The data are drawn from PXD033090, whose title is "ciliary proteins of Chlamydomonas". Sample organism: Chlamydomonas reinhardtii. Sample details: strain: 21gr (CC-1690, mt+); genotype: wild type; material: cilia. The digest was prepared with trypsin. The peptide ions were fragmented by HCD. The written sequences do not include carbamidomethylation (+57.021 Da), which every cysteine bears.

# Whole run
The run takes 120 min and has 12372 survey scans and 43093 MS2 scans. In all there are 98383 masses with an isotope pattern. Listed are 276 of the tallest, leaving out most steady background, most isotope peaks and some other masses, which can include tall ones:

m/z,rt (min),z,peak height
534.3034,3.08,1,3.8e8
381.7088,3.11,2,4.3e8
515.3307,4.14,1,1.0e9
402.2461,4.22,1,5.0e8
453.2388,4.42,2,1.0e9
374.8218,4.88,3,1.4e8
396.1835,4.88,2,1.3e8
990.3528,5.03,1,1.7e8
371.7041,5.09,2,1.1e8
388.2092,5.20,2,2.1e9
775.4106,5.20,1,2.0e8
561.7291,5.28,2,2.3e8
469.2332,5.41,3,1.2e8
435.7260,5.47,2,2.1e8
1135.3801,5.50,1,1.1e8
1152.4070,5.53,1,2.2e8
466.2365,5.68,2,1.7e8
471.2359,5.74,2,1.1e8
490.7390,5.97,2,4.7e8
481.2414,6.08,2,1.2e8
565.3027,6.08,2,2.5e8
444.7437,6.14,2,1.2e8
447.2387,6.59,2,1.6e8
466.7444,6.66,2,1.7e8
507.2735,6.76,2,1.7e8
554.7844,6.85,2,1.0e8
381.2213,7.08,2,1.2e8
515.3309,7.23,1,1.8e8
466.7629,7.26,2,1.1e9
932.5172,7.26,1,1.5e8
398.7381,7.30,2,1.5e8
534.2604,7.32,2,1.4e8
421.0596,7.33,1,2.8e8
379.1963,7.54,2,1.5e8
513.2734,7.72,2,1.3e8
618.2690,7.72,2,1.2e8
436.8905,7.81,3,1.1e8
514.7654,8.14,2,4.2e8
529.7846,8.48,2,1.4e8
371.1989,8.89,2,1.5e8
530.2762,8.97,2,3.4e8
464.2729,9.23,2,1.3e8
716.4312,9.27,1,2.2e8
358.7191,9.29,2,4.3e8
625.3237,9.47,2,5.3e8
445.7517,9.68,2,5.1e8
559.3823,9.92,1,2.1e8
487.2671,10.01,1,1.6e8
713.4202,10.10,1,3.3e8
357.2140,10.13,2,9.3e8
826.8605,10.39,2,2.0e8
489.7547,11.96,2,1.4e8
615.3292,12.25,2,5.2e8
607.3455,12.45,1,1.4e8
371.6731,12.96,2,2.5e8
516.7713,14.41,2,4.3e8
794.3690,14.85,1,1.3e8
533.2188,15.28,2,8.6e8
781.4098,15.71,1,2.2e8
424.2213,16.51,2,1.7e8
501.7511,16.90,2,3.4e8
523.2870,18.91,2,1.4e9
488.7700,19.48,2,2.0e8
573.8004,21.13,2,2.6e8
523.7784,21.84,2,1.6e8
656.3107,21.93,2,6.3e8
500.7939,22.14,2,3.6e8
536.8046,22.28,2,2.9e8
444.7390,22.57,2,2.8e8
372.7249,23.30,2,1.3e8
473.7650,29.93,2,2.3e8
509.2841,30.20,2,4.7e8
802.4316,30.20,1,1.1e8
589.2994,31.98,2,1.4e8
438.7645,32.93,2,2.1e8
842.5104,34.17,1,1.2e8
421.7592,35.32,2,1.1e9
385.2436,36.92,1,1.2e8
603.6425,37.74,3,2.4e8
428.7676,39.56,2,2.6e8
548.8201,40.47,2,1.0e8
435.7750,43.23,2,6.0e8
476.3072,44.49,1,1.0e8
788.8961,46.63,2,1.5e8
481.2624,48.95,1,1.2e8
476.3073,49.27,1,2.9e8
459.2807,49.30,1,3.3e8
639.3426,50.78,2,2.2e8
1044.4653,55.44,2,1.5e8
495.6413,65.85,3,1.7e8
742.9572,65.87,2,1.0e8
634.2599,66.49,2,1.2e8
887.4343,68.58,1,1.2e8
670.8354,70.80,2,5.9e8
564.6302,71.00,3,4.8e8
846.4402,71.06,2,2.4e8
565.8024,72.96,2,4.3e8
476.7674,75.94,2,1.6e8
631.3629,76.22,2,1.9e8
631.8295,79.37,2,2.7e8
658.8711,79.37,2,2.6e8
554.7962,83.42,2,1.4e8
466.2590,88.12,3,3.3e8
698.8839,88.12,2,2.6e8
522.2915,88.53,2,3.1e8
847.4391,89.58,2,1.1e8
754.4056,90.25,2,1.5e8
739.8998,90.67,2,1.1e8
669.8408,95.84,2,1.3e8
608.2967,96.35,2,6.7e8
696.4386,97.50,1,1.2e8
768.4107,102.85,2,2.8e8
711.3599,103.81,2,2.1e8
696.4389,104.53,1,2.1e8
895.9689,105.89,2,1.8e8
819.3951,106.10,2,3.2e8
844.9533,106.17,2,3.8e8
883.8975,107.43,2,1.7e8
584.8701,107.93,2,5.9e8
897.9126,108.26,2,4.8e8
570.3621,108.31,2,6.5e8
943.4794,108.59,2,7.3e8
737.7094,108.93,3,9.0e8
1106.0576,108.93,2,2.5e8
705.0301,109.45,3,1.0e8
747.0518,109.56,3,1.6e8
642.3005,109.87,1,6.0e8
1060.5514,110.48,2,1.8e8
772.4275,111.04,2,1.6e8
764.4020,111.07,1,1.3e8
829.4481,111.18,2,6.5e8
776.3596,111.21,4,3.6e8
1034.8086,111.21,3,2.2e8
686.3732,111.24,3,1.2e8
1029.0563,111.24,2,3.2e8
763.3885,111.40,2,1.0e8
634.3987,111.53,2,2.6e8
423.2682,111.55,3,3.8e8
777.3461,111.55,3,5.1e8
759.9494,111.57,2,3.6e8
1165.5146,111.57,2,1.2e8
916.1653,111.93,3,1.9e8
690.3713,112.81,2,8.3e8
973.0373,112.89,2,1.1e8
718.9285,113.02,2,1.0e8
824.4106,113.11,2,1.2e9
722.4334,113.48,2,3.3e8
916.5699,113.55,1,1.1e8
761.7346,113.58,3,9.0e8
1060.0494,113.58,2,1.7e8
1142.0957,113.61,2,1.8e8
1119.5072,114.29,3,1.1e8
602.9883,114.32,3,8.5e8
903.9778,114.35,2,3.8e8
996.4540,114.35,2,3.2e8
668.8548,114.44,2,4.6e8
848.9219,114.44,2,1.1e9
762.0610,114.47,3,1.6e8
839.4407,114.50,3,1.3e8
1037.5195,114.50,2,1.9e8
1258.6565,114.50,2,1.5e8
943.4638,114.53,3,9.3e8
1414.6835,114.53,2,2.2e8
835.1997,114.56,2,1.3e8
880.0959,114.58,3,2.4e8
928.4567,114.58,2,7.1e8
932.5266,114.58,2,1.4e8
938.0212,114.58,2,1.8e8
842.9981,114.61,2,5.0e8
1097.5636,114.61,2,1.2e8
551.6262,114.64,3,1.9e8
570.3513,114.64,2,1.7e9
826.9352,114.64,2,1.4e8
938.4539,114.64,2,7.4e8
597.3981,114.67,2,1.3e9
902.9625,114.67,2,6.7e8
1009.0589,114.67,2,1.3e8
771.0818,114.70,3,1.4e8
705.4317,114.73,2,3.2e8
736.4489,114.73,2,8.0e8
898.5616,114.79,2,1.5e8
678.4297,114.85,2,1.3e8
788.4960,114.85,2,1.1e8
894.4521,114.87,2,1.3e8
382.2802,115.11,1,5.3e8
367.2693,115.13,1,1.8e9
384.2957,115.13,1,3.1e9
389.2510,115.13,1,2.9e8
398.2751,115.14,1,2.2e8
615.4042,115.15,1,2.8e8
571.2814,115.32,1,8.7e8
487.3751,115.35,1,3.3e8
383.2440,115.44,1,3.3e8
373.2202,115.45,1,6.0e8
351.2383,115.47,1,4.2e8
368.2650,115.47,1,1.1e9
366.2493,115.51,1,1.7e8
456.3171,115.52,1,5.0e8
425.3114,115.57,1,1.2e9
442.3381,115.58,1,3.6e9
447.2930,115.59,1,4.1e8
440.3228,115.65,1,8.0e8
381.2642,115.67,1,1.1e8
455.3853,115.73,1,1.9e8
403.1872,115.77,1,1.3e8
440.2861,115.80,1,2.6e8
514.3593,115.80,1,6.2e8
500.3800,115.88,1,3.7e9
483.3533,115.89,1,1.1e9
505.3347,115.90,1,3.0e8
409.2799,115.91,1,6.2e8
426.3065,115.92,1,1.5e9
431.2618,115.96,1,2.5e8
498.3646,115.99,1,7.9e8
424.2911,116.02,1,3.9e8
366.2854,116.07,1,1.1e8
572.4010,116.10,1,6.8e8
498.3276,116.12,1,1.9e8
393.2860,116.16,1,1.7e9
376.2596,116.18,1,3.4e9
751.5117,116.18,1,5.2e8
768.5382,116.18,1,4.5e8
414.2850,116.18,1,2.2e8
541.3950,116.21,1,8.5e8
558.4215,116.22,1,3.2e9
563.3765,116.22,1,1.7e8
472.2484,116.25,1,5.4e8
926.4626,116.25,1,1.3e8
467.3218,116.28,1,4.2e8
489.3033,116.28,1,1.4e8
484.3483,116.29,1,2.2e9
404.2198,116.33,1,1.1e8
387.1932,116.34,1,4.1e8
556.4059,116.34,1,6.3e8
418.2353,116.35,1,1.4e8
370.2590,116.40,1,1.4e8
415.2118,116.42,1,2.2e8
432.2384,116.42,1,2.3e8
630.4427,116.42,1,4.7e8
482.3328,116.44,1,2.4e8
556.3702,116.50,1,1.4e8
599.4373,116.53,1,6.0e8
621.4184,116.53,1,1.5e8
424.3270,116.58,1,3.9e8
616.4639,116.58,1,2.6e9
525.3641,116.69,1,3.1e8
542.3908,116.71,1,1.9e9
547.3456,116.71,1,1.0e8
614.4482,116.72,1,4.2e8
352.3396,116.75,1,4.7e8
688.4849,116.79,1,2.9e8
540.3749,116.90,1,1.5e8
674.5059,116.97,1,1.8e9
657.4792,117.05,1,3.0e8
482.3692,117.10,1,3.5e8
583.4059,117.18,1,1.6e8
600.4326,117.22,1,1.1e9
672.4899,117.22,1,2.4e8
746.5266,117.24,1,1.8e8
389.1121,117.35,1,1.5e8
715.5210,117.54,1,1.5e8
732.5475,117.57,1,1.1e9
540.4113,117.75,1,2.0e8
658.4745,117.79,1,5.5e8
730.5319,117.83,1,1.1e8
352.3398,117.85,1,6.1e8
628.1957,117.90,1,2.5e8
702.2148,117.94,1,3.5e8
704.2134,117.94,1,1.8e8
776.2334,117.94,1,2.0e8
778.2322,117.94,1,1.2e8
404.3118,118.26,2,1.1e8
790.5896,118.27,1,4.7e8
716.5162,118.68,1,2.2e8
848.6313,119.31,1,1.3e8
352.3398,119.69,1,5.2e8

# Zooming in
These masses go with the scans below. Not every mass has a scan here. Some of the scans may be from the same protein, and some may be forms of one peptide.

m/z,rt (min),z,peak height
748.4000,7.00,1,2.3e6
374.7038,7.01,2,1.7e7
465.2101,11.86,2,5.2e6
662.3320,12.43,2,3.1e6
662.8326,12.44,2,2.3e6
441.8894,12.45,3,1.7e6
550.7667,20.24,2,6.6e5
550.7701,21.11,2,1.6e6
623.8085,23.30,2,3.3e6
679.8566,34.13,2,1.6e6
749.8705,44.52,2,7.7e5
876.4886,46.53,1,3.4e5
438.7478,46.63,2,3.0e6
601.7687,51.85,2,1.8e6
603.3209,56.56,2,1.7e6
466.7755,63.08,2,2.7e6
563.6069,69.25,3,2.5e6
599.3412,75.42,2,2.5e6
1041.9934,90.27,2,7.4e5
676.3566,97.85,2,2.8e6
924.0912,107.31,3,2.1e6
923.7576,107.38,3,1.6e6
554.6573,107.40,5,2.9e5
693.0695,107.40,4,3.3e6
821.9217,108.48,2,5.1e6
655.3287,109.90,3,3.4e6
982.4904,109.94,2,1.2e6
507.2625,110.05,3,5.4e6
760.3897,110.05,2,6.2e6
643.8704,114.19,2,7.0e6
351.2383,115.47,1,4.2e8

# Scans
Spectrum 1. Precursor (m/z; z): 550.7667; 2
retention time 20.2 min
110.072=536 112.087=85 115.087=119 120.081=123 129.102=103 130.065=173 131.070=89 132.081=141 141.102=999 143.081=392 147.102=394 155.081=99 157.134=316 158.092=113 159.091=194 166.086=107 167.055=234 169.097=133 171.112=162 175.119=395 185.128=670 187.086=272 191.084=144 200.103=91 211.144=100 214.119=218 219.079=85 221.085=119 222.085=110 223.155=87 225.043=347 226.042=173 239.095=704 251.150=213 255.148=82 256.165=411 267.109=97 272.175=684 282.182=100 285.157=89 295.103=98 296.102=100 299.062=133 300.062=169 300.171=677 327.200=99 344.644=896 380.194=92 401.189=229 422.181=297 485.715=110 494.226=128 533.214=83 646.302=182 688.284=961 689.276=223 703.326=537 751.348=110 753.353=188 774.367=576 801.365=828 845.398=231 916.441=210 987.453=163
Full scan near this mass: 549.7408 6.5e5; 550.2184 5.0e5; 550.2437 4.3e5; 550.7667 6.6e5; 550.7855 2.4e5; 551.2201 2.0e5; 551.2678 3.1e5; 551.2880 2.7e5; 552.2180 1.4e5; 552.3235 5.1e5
Matched peaks: y1 (175.119); y3 (422.181); y5 (688.284); y5^2 (344.644); y6 (801.365); y6^2 (401.189); y7 (987.453); y7^2 (494.226); b2 (300.171); y1-NH3 (158.092); y4-H2O (533.214); y4-H2O^2 (267.109); y7-NH3^2 (485.715); a2 (272.175); internal LHE (380.194); imm(H) (110.072); imm(R-NH3) (112.087); imm(W) (159.091)
Putative IDs:
1. LWLHESCR, low
Source protein: AAA+ ATPase domain-containing protein (CHLRE_14g627576v5, A0A2K3CYE9), if the peptide is right

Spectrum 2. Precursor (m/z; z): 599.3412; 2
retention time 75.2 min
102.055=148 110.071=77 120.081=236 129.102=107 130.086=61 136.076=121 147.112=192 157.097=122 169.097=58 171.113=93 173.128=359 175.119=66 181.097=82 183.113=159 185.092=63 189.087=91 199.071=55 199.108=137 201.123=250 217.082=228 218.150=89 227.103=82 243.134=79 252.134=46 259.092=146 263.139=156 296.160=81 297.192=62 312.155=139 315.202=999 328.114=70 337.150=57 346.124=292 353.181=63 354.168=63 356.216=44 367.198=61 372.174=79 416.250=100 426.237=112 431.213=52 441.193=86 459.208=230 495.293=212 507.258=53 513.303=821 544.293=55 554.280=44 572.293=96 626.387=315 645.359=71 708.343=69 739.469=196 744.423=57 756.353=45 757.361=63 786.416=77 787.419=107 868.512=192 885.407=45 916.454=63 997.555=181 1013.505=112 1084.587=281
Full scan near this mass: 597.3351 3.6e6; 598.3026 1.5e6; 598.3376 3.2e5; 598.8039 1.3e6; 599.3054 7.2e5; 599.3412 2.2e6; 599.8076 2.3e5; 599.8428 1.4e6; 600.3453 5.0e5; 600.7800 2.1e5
Matched peaks: y1 (147.112); y2 (218.150); y3 (315.202); y4 (416.250); y5 (513.303); y6 (626.387); y7 (739.469); y8 (868.512); y9 (997.555); y10 (1084.587); b2 (201.123); b4 (459.208); b5 (572.293); y1-H2O (129.102); y1-NH3 (130.086); y3-H2O (297.192); y5-H2O (495.293); b2-H2O (183.113); b3-H2O (312.155); b4-H2O (441.193); b5-H2O (554.280); a2 (173.128); a4 (431.213); a5 (544.293); internal PA (169.097); internal PT-CO (171.113); internal PT-H2O (181.097); internal SE-CO (189.087); internal SE-H2O (199.071); internal PT (199.108); internal SE (217.082); internal EL (243.134); internal EE (259.092); internal PTP (296.160); internal SEE-H2O (328.114); internal SEE (346.124); internal EEL-H2O (354.168); internal ELL (356.216); internal PTPA (367.198); internal EEL (372.174); imm(E) (102.055)
Putative IDs:
1. ISEELLPTPAK, high
Source protein: AAA+ ATPase domain-containing protein (CHLRE_14g627576v5, A0A2K3CYE9)

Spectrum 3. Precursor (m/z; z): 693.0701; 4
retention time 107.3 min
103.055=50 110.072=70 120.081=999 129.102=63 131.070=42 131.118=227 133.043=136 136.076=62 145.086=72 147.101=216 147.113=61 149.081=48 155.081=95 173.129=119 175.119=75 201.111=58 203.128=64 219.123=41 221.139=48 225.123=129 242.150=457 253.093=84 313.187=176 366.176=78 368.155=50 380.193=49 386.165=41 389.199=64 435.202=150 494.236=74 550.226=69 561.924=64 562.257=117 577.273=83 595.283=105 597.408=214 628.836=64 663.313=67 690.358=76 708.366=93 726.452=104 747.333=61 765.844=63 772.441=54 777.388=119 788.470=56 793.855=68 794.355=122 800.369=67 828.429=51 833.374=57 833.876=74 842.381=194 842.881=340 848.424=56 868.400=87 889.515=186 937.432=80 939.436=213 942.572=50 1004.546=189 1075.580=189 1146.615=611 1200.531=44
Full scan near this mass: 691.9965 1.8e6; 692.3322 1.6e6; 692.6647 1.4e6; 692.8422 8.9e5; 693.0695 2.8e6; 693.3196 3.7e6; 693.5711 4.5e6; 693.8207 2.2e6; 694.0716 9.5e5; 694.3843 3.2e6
Matched peaks: y1 (147.113); y3 (435.202); y4 (550.226); y5 (663.313); y6 (800.369); y7 (937.432); y14^2 (793.855); y15^2 (842.381); y15^3 (561.924); b2 (253.093); b3 (366.176); b4 (494.236); b5 (595.283); b6 (708.366); b7 (868.400); b8 (939.436); y1-H2O (129.102); y15-H2O^2 (833.374); b5-H2O (577.273); b6-H2O (690.358); internal PGSGS (386.165); imm(H) (110.072); imm(F) (120.081); imm(C(cam)) (133.043); y15^3 13C (562.257); y14^2 13C (794.355); y15-H2O^2 13C (833.876); y15^2 13C (842.881)
Putative IDs:
1. DHLQTLCAFPGSGSVFDHHLDCQK, high
Source protein: AAA+ ATPase domain-containing protein (CHLRE_14g627576v5, A0A2K3CYE9)

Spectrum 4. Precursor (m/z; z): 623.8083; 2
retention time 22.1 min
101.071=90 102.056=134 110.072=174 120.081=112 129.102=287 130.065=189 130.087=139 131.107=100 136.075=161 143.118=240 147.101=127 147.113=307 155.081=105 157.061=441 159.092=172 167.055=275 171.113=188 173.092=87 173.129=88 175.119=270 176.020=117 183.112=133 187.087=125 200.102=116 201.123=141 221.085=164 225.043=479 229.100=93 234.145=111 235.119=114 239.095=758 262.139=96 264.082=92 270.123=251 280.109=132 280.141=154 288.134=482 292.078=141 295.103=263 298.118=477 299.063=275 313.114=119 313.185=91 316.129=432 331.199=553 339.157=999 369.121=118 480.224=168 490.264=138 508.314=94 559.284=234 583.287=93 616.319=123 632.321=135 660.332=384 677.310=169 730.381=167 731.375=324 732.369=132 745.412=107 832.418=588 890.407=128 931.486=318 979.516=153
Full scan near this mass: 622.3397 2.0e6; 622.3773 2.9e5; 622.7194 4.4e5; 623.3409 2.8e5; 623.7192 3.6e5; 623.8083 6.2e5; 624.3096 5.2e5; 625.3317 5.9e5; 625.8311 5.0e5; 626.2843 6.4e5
Matched peaks: y1 (147.113); y2 (234.145); y3 (331.199); y6 (559.284); y7 (660.332); y8 (731.375); y9 (832.418); y10 (931.486); b2 (316.129); y1-H2O (129.102); y1-NH3 (130.087); y3-H2O (313.185); b2-H2O (298.118); a1 (102.056); a2 (288.134); imm(W) (159.092)
Putative IDs:
1. EWVTATGGNPSK, high
Source protein: AAA+ ATPase domain-containing protein (CHLRE_14g627576v5, A0A2K3CYE9)

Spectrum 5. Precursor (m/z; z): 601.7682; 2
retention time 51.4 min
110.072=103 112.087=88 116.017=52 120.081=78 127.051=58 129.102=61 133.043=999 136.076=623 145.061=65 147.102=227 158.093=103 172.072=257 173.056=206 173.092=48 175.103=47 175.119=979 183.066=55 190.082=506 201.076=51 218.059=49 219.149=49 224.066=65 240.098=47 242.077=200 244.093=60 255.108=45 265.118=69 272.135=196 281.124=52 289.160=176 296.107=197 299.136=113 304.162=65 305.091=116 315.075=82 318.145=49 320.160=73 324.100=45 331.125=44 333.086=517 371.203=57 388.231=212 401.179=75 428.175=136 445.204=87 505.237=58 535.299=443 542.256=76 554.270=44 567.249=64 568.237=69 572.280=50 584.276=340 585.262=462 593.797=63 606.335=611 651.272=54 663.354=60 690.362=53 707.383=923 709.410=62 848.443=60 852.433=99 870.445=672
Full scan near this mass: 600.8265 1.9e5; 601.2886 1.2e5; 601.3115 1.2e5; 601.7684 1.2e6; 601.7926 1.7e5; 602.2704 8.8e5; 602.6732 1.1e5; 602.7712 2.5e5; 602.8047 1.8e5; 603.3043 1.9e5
Matched peaks: y1 (175.119); y2 (289.160); y3 (388.231); y4 (535.299); y5 (606.335); y6 (707.383); y7 (870.445); b2 (173.056); b3 (333.086); y1-NH3 (158.093); y2-NH3 (272.135); y3-NH3 (371.203); y6-NH3 (690.362); y7-H2O (852.433); b3-H2O (315.075); a2 (145.061); a3 (305.091); internal TA (173.092); internal GC (218.059); internal YT (265.118); internal CY-CO (296.107); internal TAF (320.160); internal CY (324.100); imm(R-NH3) (112.087); imm(F) (120.081); imm(C(cam)) (133.043); imm(Y) (136.076)
Putative IDs:
1. DGCYTAFVNR, high
Source protein: AAA+ ATPase domain-containing protein (CHLRE_14g627576v5, A0A2K3CYE9)

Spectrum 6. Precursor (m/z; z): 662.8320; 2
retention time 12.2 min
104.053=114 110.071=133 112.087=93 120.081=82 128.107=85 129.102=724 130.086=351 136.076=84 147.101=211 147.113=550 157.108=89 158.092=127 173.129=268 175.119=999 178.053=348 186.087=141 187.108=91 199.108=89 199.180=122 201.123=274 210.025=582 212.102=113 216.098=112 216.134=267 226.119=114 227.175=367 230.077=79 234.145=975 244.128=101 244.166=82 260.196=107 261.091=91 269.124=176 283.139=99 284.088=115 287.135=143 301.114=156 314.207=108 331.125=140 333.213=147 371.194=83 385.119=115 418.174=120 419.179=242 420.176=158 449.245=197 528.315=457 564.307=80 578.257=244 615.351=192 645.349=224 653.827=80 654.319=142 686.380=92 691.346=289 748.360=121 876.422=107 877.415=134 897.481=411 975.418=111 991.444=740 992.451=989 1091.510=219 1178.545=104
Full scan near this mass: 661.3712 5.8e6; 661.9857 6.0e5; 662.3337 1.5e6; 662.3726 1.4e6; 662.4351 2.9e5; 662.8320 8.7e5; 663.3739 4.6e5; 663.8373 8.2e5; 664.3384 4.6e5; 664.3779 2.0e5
Matched peaks: y1 (147.113); y2 (234.145); y3 (333.213); b4 (578.257); b5 (691.346); b6 (748.360); b7 (876.422); b8 (991.444); y1-H2O (129.102); y1-NH3 (130.086); y2-H2O (216.134); internal GQD (301.114); imm(R-NH3) (112.087); imm(Y) (136.076); b8 13C (992.451)
Putative IDs:
1. RYEEIGQDVSK isolated at M+1, high
Source protein: AAA+ ATPase domain-containing protein (CHLRE_14g627576v5, A0A2K3CYE9)

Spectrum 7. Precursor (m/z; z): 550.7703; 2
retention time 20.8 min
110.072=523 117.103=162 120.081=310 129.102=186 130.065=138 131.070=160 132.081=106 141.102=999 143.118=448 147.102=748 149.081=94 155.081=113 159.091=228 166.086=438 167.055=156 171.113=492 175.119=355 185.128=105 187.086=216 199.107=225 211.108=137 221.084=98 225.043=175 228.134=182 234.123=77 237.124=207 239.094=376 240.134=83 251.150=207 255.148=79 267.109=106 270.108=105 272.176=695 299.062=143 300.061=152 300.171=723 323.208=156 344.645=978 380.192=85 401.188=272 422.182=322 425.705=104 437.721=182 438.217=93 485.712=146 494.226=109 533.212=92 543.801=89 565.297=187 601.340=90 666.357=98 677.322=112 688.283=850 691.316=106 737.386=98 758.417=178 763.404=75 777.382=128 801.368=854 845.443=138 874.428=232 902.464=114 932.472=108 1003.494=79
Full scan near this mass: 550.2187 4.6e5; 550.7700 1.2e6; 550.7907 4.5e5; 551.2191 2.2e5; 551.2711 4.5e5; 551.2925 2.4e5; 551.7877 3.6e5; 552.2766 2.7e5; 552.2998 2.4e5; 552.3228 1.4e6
Matched peaks: y1 (175.119); y3 (422.182); y5 (688.283); y5^2 (344.645); y6 (801.368); y6^2 (401.188); y7^2 (494.226); b2 (300.171); y4-H2O (533.212); y4-H2O^2 (267.109); y7-NH3^2 (485.712); a2 (272.176); internal LHE (380.192); imm(H) (110.072); imm(W) (159.091)
Putative IDs:
1. LWLHESCR, medium
Source protein: AAA+ ATPase domain-containing protein (CHLRE_14g627576v5, A0A2K3CYE9), if the peptide is right

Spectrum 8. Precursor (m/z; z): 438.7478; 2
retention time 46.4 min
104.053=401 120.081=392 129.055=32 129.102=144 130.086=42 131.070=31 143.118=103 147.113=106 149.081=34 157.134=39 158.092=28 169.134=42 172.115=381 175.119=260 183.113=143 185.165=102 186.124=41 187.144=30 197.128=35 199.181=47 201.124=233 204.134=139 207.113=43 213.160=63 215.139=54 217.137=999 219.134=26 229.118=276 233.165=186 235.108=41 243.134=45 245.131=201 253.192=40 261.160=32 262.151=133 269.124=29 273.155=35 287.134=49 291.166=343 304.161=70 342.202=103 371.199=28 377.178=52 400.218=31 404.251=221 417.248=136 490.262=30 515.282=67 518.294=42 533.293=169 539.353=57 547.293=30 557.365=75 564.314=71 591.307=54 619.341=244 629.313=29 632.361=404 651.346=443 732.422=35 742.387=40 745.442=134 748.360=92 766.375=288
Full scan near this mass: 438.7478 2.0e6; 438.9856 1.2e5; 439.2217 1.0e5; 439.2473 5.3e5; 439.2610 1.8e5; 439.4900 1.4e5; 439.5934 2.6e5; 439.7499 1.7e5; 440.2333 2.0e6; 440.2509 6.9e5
Matched peaks: y1 (147.113); y2 (204.134); y3 (291.166); y4 (404.251); y5 (533.293); y6 (632.361); y7 (745.442); b2 (245.131); y1-H2O (129.102); y1-NH3 (130.086); y2-H2O (186.124); y3-H2O (273.155); y5-H2O (515.282); a2 (217.137); internal LVE (342.202); imm(M) (104.053)
Putative IDs:
1. MLVELSGK, high
Source protein: AAA+ ATPase domain-containing protein (CHLRE_14g627576v5, A0A2K3CYE9)

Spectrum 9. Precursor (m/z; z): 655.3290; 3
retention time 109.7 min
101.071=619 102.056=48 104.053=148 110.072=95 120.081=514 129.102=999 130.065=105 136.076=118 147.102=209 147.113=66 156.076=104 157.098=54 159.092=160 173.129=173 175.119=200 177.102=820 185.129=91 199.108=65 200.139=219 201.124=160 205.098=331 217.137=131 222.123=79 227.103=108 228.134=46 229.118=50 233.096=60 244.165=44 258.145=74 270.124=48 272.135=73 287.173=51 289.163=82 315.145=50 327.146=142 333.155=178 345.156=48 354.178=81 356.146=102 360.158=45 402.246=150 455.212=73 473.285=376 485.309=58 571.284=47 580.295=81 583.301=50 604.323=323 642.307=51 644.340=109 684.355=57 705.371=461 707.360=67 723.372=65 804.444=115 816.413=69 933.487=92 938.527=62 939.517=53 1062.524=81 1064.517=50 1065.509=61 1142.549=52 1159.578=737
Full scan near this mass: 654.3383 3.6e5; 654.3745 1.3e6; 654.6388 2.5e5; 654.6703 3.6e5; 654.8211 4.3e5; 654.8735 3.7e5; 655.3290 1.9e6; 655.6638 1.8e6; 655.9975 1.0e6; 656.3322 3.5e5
Matched peaks: y1 (175.119); y2 (289.163); y3 (402.246); y4 (473.285); y5 (604.323); y6 (705.371); y7 (804.444); y8 (933.487); y9 (1062.524); y10 (1159.578); y10^2 (580.295); y11^2 (644.340); y13^2 (723.372); y14^2 (816.413); b2 (205.098); b3 (333.155); y2-NH3 (272.135); y10-H2O^2 (571.284); b3-H2O (315.145); a2 (177.102); internal VT-CO (173.129); internal AL (185.129); internal PE-CO (199.108); internal AK (200.139); internal VT (201.124); internal PE (227.103); internal LN (228.134); internal EV (229.118); internal TM (233.096); internal SAK (287.173); internal WSA-H2O (327.146); internal WSA (345.156); internal PEE (356.146); internal PEEV (455.212); imm(Q) (101.071); imm(E) (102.056); imm(M) (104.053); imm(F) (120.081); imm(W) (159.092)
Putative IDs:
1. GFQWSAKPEEVTMALNR, high
Source protein: AAA+ ATPase domain-containing protein (CHLRE_14g627576v5, A0A2K3CYE9)

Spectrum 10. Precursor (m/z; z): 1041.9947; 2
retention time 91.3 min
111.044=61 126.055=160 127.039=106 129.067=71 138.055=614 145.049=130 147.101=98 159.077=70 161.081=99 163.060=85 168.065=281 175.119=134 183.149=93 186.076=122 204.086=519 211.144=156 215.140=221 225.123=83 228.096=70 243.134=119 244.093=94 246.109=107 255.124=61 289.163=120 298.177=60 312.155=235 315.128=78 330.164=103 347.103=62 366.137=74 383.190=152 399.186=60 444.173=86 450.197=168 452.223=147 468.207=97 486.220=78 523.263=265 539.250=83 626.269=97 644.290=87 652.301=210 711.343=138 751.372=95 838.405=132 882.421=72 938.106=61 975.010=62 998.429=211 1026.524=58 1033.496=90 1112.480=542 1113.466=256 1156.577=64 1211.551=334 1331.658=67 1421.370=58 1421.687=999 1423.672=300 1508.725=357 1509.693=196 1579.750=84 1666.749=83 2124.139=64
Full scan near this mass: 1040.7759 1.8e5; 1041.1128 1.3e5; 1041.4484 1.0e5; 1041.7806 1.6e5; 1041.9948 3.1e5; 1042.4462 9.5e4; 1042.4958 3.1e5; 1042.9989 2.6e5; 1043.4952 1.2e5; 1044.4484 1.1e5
Matched peaks: y1 (175.119); y2 (289.163); y3 (452.223); y4 (523.263); y5 (652.301); y6 (751.372); y7 (838.405); y8 (998.429); y9 (1112.480); y10 (1211.551); y12 (1421.687); y12^2 (711.343); y13 (1508.725); y14 (1579.750); b2 (243.134); b3 (330.164); b2-H2O (225.123); b3-H2O (312.155); b4-H2O (399.186); b5-H2O (486.220); b7-H2O (644.290); a2 (215.140); internal SA (159.077); internal PI-CO (183.149); internal PI (211.144); internal SSA-H2O (228.096); internal SSA (246.109); internal SPI (298.177)
Putative IDs:
1. ELSSSASPIVNCSVEAYNR, high
Source protein: AAA+ ATPase domain-containing protein (CHLRE_14g627576v5, A0A2K3CYE9)

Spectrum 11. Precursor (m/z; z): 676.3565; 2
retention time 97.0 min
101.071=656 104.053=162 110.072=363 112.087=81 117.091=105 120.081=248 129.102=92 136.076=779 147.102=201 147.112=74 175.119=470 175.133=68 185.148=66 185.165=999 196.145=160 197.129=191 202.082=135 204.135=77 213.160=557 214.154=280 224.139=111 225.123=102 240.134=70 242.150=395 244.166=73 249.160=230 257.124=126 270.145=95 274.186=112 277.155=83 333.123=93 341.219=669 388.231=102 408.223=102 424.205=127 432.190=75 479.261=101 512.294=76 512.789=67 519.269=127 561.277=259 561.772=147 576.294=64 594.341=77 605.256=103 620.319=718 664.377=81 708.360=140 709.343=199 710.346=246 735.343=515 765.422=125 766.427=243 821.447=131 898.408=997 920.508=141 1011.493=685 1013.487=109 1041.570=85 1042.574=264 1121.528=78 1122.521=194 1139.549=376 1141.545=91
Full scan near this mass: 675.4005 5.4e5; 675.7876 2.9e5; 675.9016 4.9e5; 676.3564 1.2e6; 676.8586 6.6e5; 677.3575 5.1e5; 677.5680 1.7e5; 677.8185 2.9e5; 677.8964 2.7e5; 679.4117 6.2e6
Matched peaks: y1 (175.119); y2 (274.186); y3 (388.231); y4 (519.269); y5 (620.319); y6 (735.343); y7 (898.408); y8 (1011.493); y9 (1139.549); b2 (213.160); b3 (341.219); y9-NH3 (1122.521); y9-H2O^2 (561.277); a2 (185.165); internal IQ-CO (214.154); internal IQ (242.150); internal LY-CO (249.160); internal LY (277.155); imm(Q) (101.071); imm(M) (104.053); imm(R-NH3) (112.087); imm(Y) (136.076)
Putative IDs:
1. VIQLYDTMNVR, high
Source protein: AAA+ ATPase domain-containing protein (CHLRE_14g627576v5, A0A2K3CYE9)

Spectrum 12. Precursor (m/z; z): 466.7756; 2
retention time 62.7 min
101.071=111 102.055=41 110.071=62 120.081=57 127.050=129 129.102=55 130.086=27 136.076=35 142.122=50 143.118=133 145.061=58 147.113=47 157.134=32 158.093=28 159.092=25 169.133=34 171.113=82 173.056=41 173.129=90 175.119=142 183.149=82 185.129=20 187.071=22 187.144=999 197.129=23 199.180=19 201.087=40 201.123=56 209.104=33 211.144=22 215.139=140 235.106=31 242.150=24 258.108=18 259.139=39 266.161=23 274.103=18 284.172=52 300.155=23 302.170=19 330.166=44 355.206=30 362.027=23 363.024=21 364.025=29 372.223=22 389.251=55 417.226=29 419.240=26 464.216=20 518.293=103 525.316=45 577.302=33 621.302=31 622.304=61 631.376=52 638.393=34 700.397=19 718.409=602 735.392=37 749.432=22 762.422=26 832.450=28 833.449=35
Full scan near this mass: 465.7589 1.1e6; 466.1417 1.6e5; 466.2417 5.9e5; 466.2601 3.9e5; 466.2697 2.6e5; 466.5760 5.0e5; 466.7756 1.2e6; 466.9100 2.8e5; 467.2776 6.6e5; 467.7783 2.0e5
Matched peaks: y1 (175.119); y3 (389.251); y4 (518.293); y5 (631.376); y6 (718.409); b2 (215.139); b3 (302.170); y1-NH3 (158.093); y2-NH3 (259.139); y3-NH3 (372.223); y6-H2O (700.397); b2-H2O (197.129); a2 (187.144); internal IS-CO (173.129); internal IS (201.123); internal SIE (330.166); imm(E) (102.055)
Putative IDs:
1. TISIELTR, high
Source protein: AAA+ ATPase domain-containing protein (CHLRE_14g627576v5, A0A2K3CYE9)

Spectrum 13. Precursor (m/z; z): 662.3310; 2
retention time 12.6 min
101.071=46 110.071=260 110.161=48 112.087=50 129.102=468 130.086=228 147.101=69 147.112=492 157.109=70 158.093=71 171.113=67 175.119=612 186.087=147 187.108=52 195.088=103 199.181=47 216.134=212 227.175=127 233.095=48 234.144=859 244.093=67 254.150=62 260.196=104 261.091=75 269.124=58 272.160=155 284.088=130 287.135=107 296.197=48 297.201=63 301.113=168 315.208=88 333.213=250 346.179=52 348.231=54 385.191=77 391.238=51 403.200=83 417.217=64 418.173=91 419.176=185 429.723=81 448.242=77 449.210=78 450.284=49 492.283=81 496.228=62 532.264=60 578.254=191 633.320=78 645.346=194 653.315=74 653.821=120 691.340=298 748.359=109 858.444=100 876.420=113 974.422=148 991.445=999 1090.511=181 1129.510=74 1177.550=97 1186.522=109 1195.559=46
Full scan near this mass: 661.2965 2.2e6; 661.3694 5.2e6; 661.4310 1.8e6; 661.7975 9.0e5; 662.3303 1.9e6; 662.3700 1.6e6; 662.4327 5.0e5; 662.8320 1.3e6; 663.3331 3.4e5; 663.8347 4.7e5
Matched peaks: y1 (147.112); y2 (234.144); y3 (333.213); y4 (448.242); y6 (633.320); b3 (449.210); b4 (578.254); b5 (691.340); b6 (748.359); b7 (876.420); b8 (991.445); b8^2 (496.228); b9 (1090.511); b10 (1177.550); y1-H2O (129.102); y1-NH3 (130.086); y2-H2O (216.134); b8-NH3 (974.422); parent-NH3^2 (653.821); internal GQ-CO (158.093); internal IG (171.113); internal GQ (186.087); internal VS (187.108); internal QD (244.093); internal GQD (301.113); imm(Q) (101.071); imm(R-NH3) (112.087)
Putative IDs:
1. RYEEIGQDVSK, high
Source protein: AAA+ ATPase domain-containing protein (CHLRE_14g627576v5, A0A2K3CYE9)

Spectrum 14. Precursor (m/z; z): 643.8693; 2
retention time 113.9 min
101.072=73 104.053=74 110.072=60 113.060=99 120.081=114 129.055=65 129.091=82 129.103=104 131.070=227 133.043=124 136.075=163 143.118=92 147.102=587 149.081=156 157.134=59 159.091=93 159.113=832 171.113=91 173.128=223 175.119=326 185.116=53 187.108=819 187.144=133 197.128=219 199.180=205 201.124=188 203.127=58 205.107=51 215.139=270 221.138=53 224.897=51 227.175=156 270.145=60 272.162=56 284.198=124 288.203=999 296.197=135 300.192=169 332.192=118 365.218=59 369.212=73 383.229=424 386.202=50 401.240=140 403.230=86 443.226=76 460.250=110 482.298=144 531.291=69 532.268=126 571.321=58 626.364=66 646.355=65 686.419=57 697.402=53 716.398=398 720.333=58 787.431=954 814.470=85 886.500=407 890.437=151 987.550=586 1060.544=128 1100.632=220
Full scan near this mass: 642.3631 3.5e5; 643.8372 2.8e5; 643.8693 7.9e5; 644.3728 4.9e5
Matched peaks: y1 (175.119); y2 (288.203); y3 (403.230); y4 (532.268); y6 (716.398); y7 (787.431); y8 (886.500); y9 (987.550); y10 (1100.632); b2 (187.108); b3 (300.192); b4 (401.240); y3-NH3 (386.202); b4-H2O (383.229); b5-H2O (482.298); a2 (159.113); internal VA-CO (143.118); internal VA (171.113); internal TV-CO (173.128); internal IT-CO (187.144); internal IT-H2O (197.128); internal TV (201.124); internal IT (215.139); internal TVA (272.162)
Putative IDs:
1. SVITVAALEDLR, high
Source protein: AAA+ ATPase domain-containing protein (CHLRE_14g627576v5, A0A2K3CYE9)

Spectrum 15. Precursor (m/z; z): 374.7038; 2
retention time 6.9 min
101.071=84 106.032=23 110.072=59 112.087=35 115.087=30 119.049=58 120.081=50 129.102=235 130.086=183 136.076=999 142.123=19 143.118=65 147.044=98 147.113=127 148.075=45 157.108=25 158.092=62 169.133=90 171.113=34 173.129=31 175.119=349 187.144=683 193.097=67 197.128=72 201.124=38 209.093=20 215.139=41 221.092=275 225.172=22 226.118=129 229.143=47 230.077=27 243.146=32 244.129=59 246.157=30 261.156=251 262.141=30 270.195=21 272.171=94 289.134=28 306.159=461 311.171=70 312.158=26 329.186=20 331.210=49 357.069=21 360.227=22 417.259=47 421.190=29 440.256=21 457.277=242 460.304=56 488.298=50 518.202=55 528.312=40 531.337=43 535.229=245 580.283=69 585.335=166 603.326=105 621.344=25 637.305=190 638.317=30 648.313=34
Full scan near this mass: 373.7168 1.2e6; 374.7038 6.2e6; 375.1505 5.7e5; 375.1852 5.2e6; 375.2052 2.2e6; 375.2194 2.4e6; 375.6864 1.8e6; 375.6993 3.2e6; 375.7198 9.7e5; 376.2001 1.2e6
Matched peaks: y1 (147.113); y2 (261.156); y3 (360.227); y4 (457.277); y4^2 (229.143); y5 (528.312); y6 (585.335); b2 (221.092); y1-H2O (129.102); y1-NH3 (130.086); y2-H2O (243.146); y2-NH3 (244.129); a2 (193.097); internal GAP (226.118); internal PVN (311.171); imm(Y) (136.076)
Putative IDs:
1. YGAPVNK, high
Source protein: AAA+ ATPase domain-containing protein (CHLRE_14g627576v5, A0A2K3CYE9)

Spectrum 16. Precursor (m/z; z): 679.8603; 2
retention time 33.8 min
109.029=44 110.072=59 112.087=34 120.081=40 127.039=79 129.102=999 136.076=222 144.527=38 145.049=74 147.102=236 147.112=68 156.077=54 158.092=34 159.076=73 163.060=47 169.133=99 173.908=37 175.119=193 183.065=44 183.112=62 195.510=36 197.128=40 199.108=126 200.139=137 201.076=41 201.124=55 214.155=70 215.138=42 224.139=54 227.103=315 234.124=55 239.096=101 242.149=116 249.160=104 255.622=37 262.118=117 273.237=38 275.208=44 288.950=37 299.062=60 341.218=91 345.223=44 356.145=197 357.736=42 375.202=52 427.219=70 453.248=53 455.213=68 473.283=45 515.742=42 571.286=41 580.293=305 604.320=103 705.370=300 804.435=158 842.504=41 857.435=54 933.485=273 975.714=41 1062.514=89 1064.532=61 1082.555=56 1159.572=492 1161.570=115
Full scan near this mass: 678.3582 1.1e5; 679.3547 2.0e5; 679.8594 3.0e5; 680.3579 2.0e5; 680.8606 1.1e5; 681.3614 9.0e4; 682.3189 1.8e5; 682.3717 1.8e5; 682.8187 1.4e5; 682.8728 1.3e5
Relative to scan 9, the neutral mass is about 605.26 Da lighter. Recurring here: scan 9's y4, y5, y6, y7, y8, y9, y10 and y10^2.
Matched peaks: y1 (175.119); y4 (473.283); y5 (604.320); y6 (705.370); y7 (804.435); y8 (933.485); y9 (1062.514); y10 (1159.572); y10^2 (580.293); b2 (200.139); y1-NH3 (158.092); y10-H2O^2 (571.286); b2-NH3 (183.112); internal PEE (356.145); internal PEEV (455.213); imm(R-NH3) (112.087)
Putative IDs:
1. AKPEEVTMALNR, high
Source protein: AAA+ ATPase domain-containing protein (CHLRE_14g627576v5, A0A2K3CYE9)

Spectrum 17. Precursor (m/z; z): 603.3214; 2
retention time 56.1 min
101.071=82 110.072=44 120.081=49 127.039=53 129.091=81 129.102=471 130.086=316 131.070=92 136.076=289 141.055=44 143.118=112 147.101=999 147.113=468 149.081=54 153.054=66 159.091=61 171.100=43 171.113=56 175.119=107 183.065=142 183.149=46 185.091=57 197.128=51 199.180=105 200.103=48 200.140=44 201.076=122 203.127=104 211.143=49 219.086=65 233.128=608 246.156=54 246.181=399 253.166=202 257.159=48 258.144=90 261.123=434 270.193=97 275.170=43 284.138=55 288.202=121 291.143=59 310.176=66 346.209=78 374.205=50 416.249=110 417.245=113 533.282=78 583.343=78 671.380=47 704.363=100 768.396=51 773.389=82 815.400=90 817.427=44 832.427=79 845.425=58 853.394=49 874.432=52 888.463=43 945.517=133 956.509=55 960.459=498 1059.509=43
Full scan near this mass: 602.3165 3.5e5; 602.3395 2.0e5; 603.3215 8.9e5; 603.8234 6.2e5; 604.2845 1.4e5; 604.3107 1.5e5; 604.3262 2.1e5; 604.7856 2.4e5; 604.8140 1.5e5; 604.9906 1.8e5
Matched peaks: y1 (147.113); y2 (275.170); y3 (346.209); y4 (417.245); y6 (704.363); y7 (832.427); y8 (945.517); b2 (261.123); b3 (374.205); b9 (1059.509); y1-H2O (129.102); y1-NH3 (130.086); y2-H2O (257.159); y2-NH3 (258.144); y7-NH3 (815.400); a2 (233.128); imm(Q) (101.071); imm(Y) (136.076); imm(W) (159.091)
Putative IDs:
1. PYIQTWAAQK, high
Source protein: AAA+ ATPase domain-containing protein (CHLRE_14g627576v5, A0A2K3CYE9)

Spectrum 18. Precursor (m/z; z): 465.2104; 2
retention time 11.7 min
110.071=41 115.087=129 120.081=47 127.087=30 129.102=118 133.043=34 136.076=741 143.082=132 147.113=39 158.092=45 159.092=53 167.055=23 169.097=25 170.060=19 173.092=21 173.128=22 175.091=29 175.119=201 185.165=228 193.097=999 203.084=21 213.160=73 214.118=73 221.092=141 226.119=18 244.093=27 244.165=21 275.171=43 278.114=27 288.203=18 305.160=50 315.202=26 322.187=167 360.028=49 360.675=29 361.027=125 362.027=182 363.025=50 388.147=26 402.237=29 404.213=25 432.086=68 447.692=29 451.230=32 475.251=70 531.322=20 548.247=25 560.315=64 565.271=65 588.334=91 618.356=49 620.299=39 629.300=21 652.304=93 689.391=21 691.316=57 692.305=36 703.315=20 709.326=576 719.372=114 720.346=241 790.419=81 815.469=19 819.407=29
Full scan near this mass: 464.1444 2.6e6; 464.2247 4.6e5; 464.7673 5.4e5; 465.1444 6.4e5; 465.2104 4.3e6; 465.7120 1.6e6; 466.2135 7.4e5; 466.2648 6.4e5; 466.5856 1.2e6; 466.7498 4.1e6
Matched peaks: y1 (175.119); y2 (322.187); y3 (451.230); y4 (565.271); y5 (652.304); y6 (709.326); b2 (221.092); b3 (278.114); y1-NH3 (158.092); y2-NH3 (305.160); y4-NH3 (548.247); y6-H2O (691.316); y6-NH3 (692.305); b2-H2O (203.084); a2 (193.097); internal NE (244.093); internal GSNE (388.147); imm(F) (120.081); imm(Y) (136.076)
Putative IDs:
1. GYGSNEFR, high
Source protein: AAA+ ATPase domain-containing protein (CHLRE_14g627576v5, A0A2K3CYE9)

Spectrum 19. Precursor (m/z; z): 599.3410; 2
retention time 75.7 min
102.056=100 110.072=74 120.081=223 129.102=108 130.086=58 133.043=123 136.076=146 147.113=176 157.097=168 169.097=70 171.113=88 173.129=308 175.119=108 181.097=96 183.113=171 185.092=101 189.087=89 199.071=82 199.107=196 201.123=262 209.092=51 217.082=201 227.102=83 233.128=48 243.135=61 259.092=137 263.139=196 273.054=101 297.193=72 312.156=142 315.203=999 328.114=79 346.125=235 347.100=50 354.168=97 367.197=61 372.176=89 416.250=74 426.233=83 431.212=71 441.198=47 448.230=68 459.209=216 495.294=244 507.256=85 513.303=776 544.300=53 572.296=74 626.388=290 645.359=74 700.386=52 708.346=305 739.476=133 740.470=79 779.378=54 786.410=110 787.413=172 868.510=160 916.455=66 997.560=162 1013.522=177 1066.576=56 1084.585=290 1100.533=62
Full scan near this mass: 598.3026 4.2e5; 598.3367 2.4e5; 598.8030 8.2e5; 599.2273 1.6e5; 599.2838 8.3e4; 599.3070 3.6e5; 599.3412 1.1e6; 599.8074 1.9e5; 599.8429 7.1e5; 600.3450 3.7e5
Same precursor as scan 2. The peaks in common include scan 2's y3, y4, y5, y6, y7, y8, y9 and y10.
Matched peaks: y1 (147.113); y3 (315.203); y4 (416.250); y5 (513.303); y6 (626.388); y7 (739.476); y8 (868.510); y9 (997.560); y10 (1084.585); b2 (201.123); b4 (459.209); b5 (572.296); y1-H2O (129.102); y1-NH3 (130.086); y3-H2O (297.193); y5-H2O (495.294); y10-H2O (1066.576); b2-H2O (183.113); b3-H2O (312.156); b4-H2O (441.198); a2 (173.129); a4 (431.212); a5 (544.300); internal PA (169.097); internal PT-CO (171.113); internal PT-H2O (181.097); internal SE-CO (189.087); internal SE-H2O (199.071); internal PT (199.107); internal SE (217.082); internal EL (243.135); internal EE (259.092); internal SEE-H2O (328.114); internal SEE (346.125); internal EEL-H2O (354.168); internal PTPA (367.197); internal EEL (372.176); imm(E) (102.056)
Putative IDs:
1. ISEELLPTPAK, high
Source protein: AAA+ ATPase domain-containing protein (CHLRE_14g627576v5, A0A2K3CYE9)

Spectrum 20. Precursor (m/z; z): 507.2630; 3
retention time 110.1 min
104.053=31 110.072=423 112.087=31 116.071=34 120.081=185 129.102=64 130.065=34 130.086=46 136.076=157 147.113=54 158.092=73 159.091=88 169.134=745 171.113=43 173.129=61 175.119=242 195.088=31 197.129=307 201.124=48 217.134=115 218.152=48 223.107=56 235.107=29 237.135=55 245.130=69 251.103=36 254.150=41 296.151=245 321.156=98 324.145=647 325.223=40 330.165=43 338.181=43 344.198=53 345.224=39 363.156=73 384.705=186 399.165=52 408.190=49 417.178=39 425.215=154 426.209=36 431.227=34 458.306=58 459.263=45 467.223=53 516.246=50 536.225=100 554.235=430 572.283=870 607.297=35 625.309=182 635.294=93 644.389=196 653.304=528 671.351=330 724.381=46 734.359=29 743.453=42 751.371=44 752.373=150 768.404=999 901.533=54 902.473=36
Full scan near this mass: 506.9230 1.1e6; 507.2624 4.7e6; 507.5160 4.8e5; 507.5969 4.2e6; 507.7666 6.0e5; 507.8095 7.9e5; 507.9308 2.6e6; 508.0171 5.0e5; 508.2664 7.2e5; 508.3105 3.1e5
Matched peaks: y1 (175.119); y2 (338.181); y3 (425.215); y4 (572.283); y5 (671.351); y6 (768.404); y6^2 (384.705); b2 (324.145); b4 (554.235); b5 (653.304); b6 (752.373); y1-NH3 (158.092); y2-NH3 (321.156); y3-NH3 (408.190); y6-NH3 (751.371); b4-H2O (536.225); b5-H2O (635.294); b6-H2O (734.359); a2 (296.151); a5 (625.309); a6 (724.381); internal VP-CO (169.134); internal VP (197.129); internal SY-CO (223.107); internal FS (235.107); internal SY (251.103); internal TEV (330.165); internal PVF (344.198); internal WTE-H2O (399.165); internal WTE (417.178); internal PVFS (431.227); internal WTEV (516.246); imm(H) (110.072); imm(R-NH3) (112.087); imm(F) (120.081); imm(Y) (136.076); imm(W) (159.091)
Putative IDs:
1. HWTEVVPVFSYR, high
Source protein: AAA+ ATPase domain-containing protein (CHLRE_14g627576v5, A0A2K3CYE9)

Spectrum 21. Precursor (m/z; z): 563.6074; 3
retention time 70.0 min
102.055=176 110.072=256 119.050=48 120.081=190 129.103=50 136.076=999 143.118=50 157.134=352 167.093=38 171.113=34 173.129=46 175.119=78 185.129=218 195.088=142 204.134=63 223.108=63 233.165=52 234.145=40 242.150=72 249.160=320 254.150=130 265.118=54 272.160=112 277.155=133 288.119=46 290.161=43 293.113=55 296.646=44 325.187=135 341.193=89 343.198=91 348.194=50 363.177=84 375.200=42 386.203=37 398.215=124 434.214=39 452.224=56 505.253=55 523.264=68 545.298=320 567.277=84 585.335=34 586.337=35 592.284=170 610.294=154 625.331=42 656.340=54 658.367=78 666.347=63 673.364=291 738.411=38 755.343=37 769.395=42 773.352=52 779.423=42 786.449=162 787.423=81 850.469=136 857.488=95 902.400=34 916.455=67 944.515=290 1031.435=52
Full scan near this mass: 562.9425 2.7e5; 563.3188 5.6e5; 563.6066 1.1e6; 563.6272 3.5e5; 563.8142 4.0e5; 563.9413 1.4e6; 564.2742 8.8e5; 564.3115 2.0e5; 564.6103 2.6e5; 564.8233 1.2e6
Matched peaks: y2 (204.134); y3 (341.193); y4 (398.215); y6 (658.367); y8 (916.455); b2 (195.088); b5 (452.224); b6 (523.264); b7 (610.294); b8 (773.352); b9 (902.400); b10 (1031.435); y1-H2O (129.103); y7-H2O (769.395); b3-H2O (290.161); b5-H2O (434.214); b6-H2O (505.253); b7-H2O (592.284); b7-H2O^2 (296.646); b8-H2O (755.343); a2 (167.093); internal GL-CO (143.118); internal GL (171.113); internal YE-CO (265.118); internal YE (293.113); imm(E) (102.055); imm(H) (110.072); imm(F) (120.081); imm(Y) (136.076)
Putative IDs:
1. HGLGSASYEELFGHGK, high
Source protein: AAA+ ATPase domain-containing protein (CHLRE_14g627576v5, A0A2K3CYE9)

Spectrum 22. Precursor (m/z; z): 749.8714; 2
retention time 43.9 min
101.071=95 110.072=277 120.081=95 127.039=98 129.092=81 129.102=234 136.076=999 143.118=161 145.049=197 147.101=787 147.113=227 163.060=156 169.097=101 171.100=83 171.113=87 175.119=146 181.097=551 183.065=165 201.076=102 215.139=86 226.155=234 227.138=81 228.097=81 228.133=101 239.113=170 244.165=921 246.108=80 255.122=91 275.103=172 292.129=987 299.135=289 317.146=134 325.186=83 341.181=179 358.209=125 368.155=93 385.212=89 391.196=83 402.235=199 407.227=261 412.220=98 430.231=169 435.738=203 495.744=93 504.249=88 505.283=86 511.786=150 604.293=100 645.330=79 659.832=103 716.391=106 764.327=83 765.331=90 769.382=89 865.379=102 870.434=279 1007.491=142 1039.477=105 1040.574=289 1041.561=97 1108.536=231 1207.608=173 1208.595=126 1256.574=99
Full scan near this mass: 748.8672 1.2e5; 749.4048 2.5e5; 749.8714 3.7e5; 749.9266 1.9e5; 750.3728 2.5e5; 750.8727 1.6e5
Matched peaks: y1 (147.113); y2 (244.165); y3 (358.209); y6 (769.382); y7 (870.434); y8 (1007.491); y8^2 (504.249); y9 (1108.536); y10 (1207.608); b2 (292.129); b3 (391.196); y1-H2O (129.102); y2-H2O (226.155); y2-NH3 (227.138); y3-NH3 (341.181); b2-NH3 (275.103); internal QV (228.133); internal TH (239.113); imm(Q) (101.071); imm(H) (110.072); imm(F) (120.081); imm(Y) (136.076)
Putative IDs:
1. YQVTHTYTFNPK, high
Source protein: AAA+ ATPase domain-containing protein (CHLRE_14g627576v5, A0A2K3CYE9)

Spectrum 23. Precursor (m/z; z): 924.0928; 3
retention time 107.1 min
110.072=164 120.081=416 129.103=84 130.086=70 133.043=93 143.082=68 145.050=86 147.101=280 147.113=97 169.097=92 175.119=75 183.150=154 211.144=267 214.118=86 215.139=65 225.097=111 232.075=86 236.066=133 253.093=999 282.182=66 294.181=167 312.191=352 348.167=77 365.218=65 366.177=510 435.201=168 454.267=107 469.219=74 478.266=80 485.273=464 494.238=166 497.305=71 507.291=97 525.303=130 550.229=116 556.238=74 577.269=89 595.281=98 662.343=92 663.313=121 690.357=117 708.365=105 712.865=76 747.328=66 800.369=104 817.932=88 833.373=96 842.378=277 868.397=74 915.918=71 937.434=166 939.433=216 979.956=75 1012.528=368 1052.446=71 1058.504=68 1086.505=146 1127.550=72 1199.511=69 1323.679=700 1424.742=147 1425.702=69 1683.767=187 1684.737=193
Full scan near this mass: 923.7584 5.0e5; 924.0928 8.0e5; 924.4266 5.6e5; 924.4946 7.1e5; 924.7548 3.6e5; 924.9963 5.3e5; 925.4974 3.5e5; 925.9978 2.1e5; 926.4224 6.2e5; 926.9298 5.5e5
Matched peaks: y1 (147.113); y3 (435.201); y4 (550.229); y5 (663.313); y6 (800.369); y7 (937.434); y7^2 (469.219); y8 (1052.446); y9 (1199.511); y15 (1683.767); y15^2 (842.378); y16^2 (915.918); b2 (253.093); b3 (366.177); b4 (494.238); b5 (595.281); b6 (708.365); b7 (868.397); b8 (939.433); b9 (1086.505); y1-H2O (129.103); y1-NH3 (130.086); y15-H2O^2 (833.373); b3-H2O (348.167); b5-H2O (577.269); b6-H2O (690.357); a2 (225.097); a9 (1058.504); internal TL (215.139); internal CA (232.075); imm(H) (110.072); imm(F) (120.081); imm(C(cam)) (133.043)
Putative IDs:
1. DHLQTLCAFPGSGSVFDHHLDCQK isolated at M+1, high
Source protein: AAA+ ATPase domain-containing protein (CHLRE_14g627576v5, A0A2K3CYE9)

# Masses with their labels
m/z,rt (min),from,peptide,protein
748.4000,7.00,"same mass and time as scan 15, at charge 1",YGAPVNK,AAA+ ATPase domain-containing protein (A0A2K3CYE9)
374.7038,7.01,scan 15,YGAPVNK,AAA+ ATPase domain-containing protein (A0A2K3CYE9)
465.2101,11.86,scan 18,GYGSNEFR,AAA+ ATPase domain-containing protein (A0A2K3CYE9)
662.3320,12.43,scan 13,RYEEIGQDVSK,AAA+ ATPase domain-containing protein (A0A2K3CYE9)
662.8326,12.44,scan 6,RYEEIGQDVSK isolated at M+1,AAA+ ATPase domain-containing protein (A0A2K3CYE9)
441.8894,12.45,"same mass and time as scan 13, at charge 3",RYEEIGQDVSK,AAA+ ATPase domain-containing protein (A0A2K3CYE9)
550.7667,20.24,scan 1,LWLHESCR (uncertain),"AAA+ ATPase domain-containing protein (A0A2K3CYE9), if the peptide is right"
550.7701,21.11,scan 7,LWLHESCR (uncertain),"AAA+ ATPase domain-containing protein (A0A2K3CYE9), if the peptide is right"
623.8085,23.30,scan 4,EWVTATGGNPSK,AAA+ ATPase domain-containing protein (A0A2K3CYE9)
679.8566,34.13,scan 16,AKPEEVTMALNR,AAA+ ATPase domain-containing protein (A0A2K3CYE9)
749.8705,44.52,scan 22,YQVTHTYTFNPK,AAA+ ATPase domain-containing protein (A0A2K3CYE9)
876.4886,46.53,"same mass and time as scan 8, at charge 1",MLVELSGK,AAA+ ATPase domain-containing protein (A0A2K3CYE9)
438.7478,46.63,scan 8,MLVELSGK,AAA+ ATPase domain-containing protein (A0A2K3CYE9)
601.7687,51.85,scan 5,DGCYTAFVNR,AAA+ ATPase domain-containing protein (A0A2K3CYE9)
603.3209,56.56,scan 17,PYIQTWAAQK,AAA+ ATPase domain-containing protein (A0A2K3CYE9)
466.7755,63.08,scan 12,TISIELTR,AAA+ ATPase domain-containing protein (A0A2K3CYE9)
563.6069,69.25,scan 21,HGLGSASYEELFGHGK,AAA+ ATPase domain-containing protein (A0A2K3CYE9)
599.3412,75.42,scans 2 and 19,ISEELLPTPAK,AAA+ ATPase domain-containing protein (A0A2K3CYE9)
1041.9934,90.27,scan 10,ELSSSASPIVNCSVEAYNR,AAA+ ATPase domain-containing protein (A0A2K3CYE9)
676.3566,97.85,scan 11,VIQLYDTMNVR,AAA+ ATPase domain-containing protein (A0A2K3CYE9)
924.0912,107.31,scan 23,DHLQTLCAFPGSGSVFDHHLDCQK isolated at M+1,AAA+ ATPase domain-containing protein (A0A2K3CYE9)
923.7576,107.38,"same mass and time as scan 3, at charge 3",DHLQTLCAFPGSGSVFDHHLDCQK,AAA+ ATPase domain-containing protein (A0A2K3CYE9)
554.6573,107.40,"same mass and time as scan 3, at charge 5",DHLQTLCAFPGSGSVFDHHLDCQK,AAA+ ATPase domain-containing protein (A0A2K3CYE9)
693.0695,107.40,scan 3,DHLQTLCAFPGSGSVFDHHLDCQK,AAA+ ATPase domain-containing protein (A0A2K3CYE9)
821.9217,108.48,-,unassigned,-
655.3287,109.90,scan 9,GFQWSAKPEEVTMALNR,AAA+ ATPase domain-containing protein (A0A2K3CYE9)
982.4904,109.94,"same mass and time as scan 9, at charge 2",GFQWSAKPEEVTMALNR,AAA+ ATPase domain-containing protein (A0A2K3CYE9)
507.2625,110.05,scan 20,HWTEVVPVFSYR,AAA+ ATPase domain-containing protein (A0A2K3CYE9)
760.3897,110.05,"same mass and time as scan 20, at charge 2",HWTEVVPVFSYR,AAA+ ATPase domain-containing protein (A0A2K3CYE9)
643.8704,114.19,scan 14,SVITVAALEDLR,AAA+ ATPase domain-containing protein (A0A2K3CYE9)
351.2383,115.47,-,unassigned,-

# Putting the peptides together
- Scans 2, 3, 4, 5, 6, 8, 9, 10, 11, 12, 13, 14, 15, 16, 17, 18, 19, 20, 21, 22 and 23: 18 peptides of AAA+ ATPase domain-containing protein (CHLRE_14g627576v5, A0A2K3CYE9). These scans cover residues 1777-1787, 1825-1836, 1950-1959, 2022-2038, 2066-2089, 2097-2108, 2151-2162, 2199-2205, 2309-2338, 2397-2420, 2438-2448, 2519-2534 and 2596-2617 of its 4191 residues. Scans 1 and 7 may belong here too.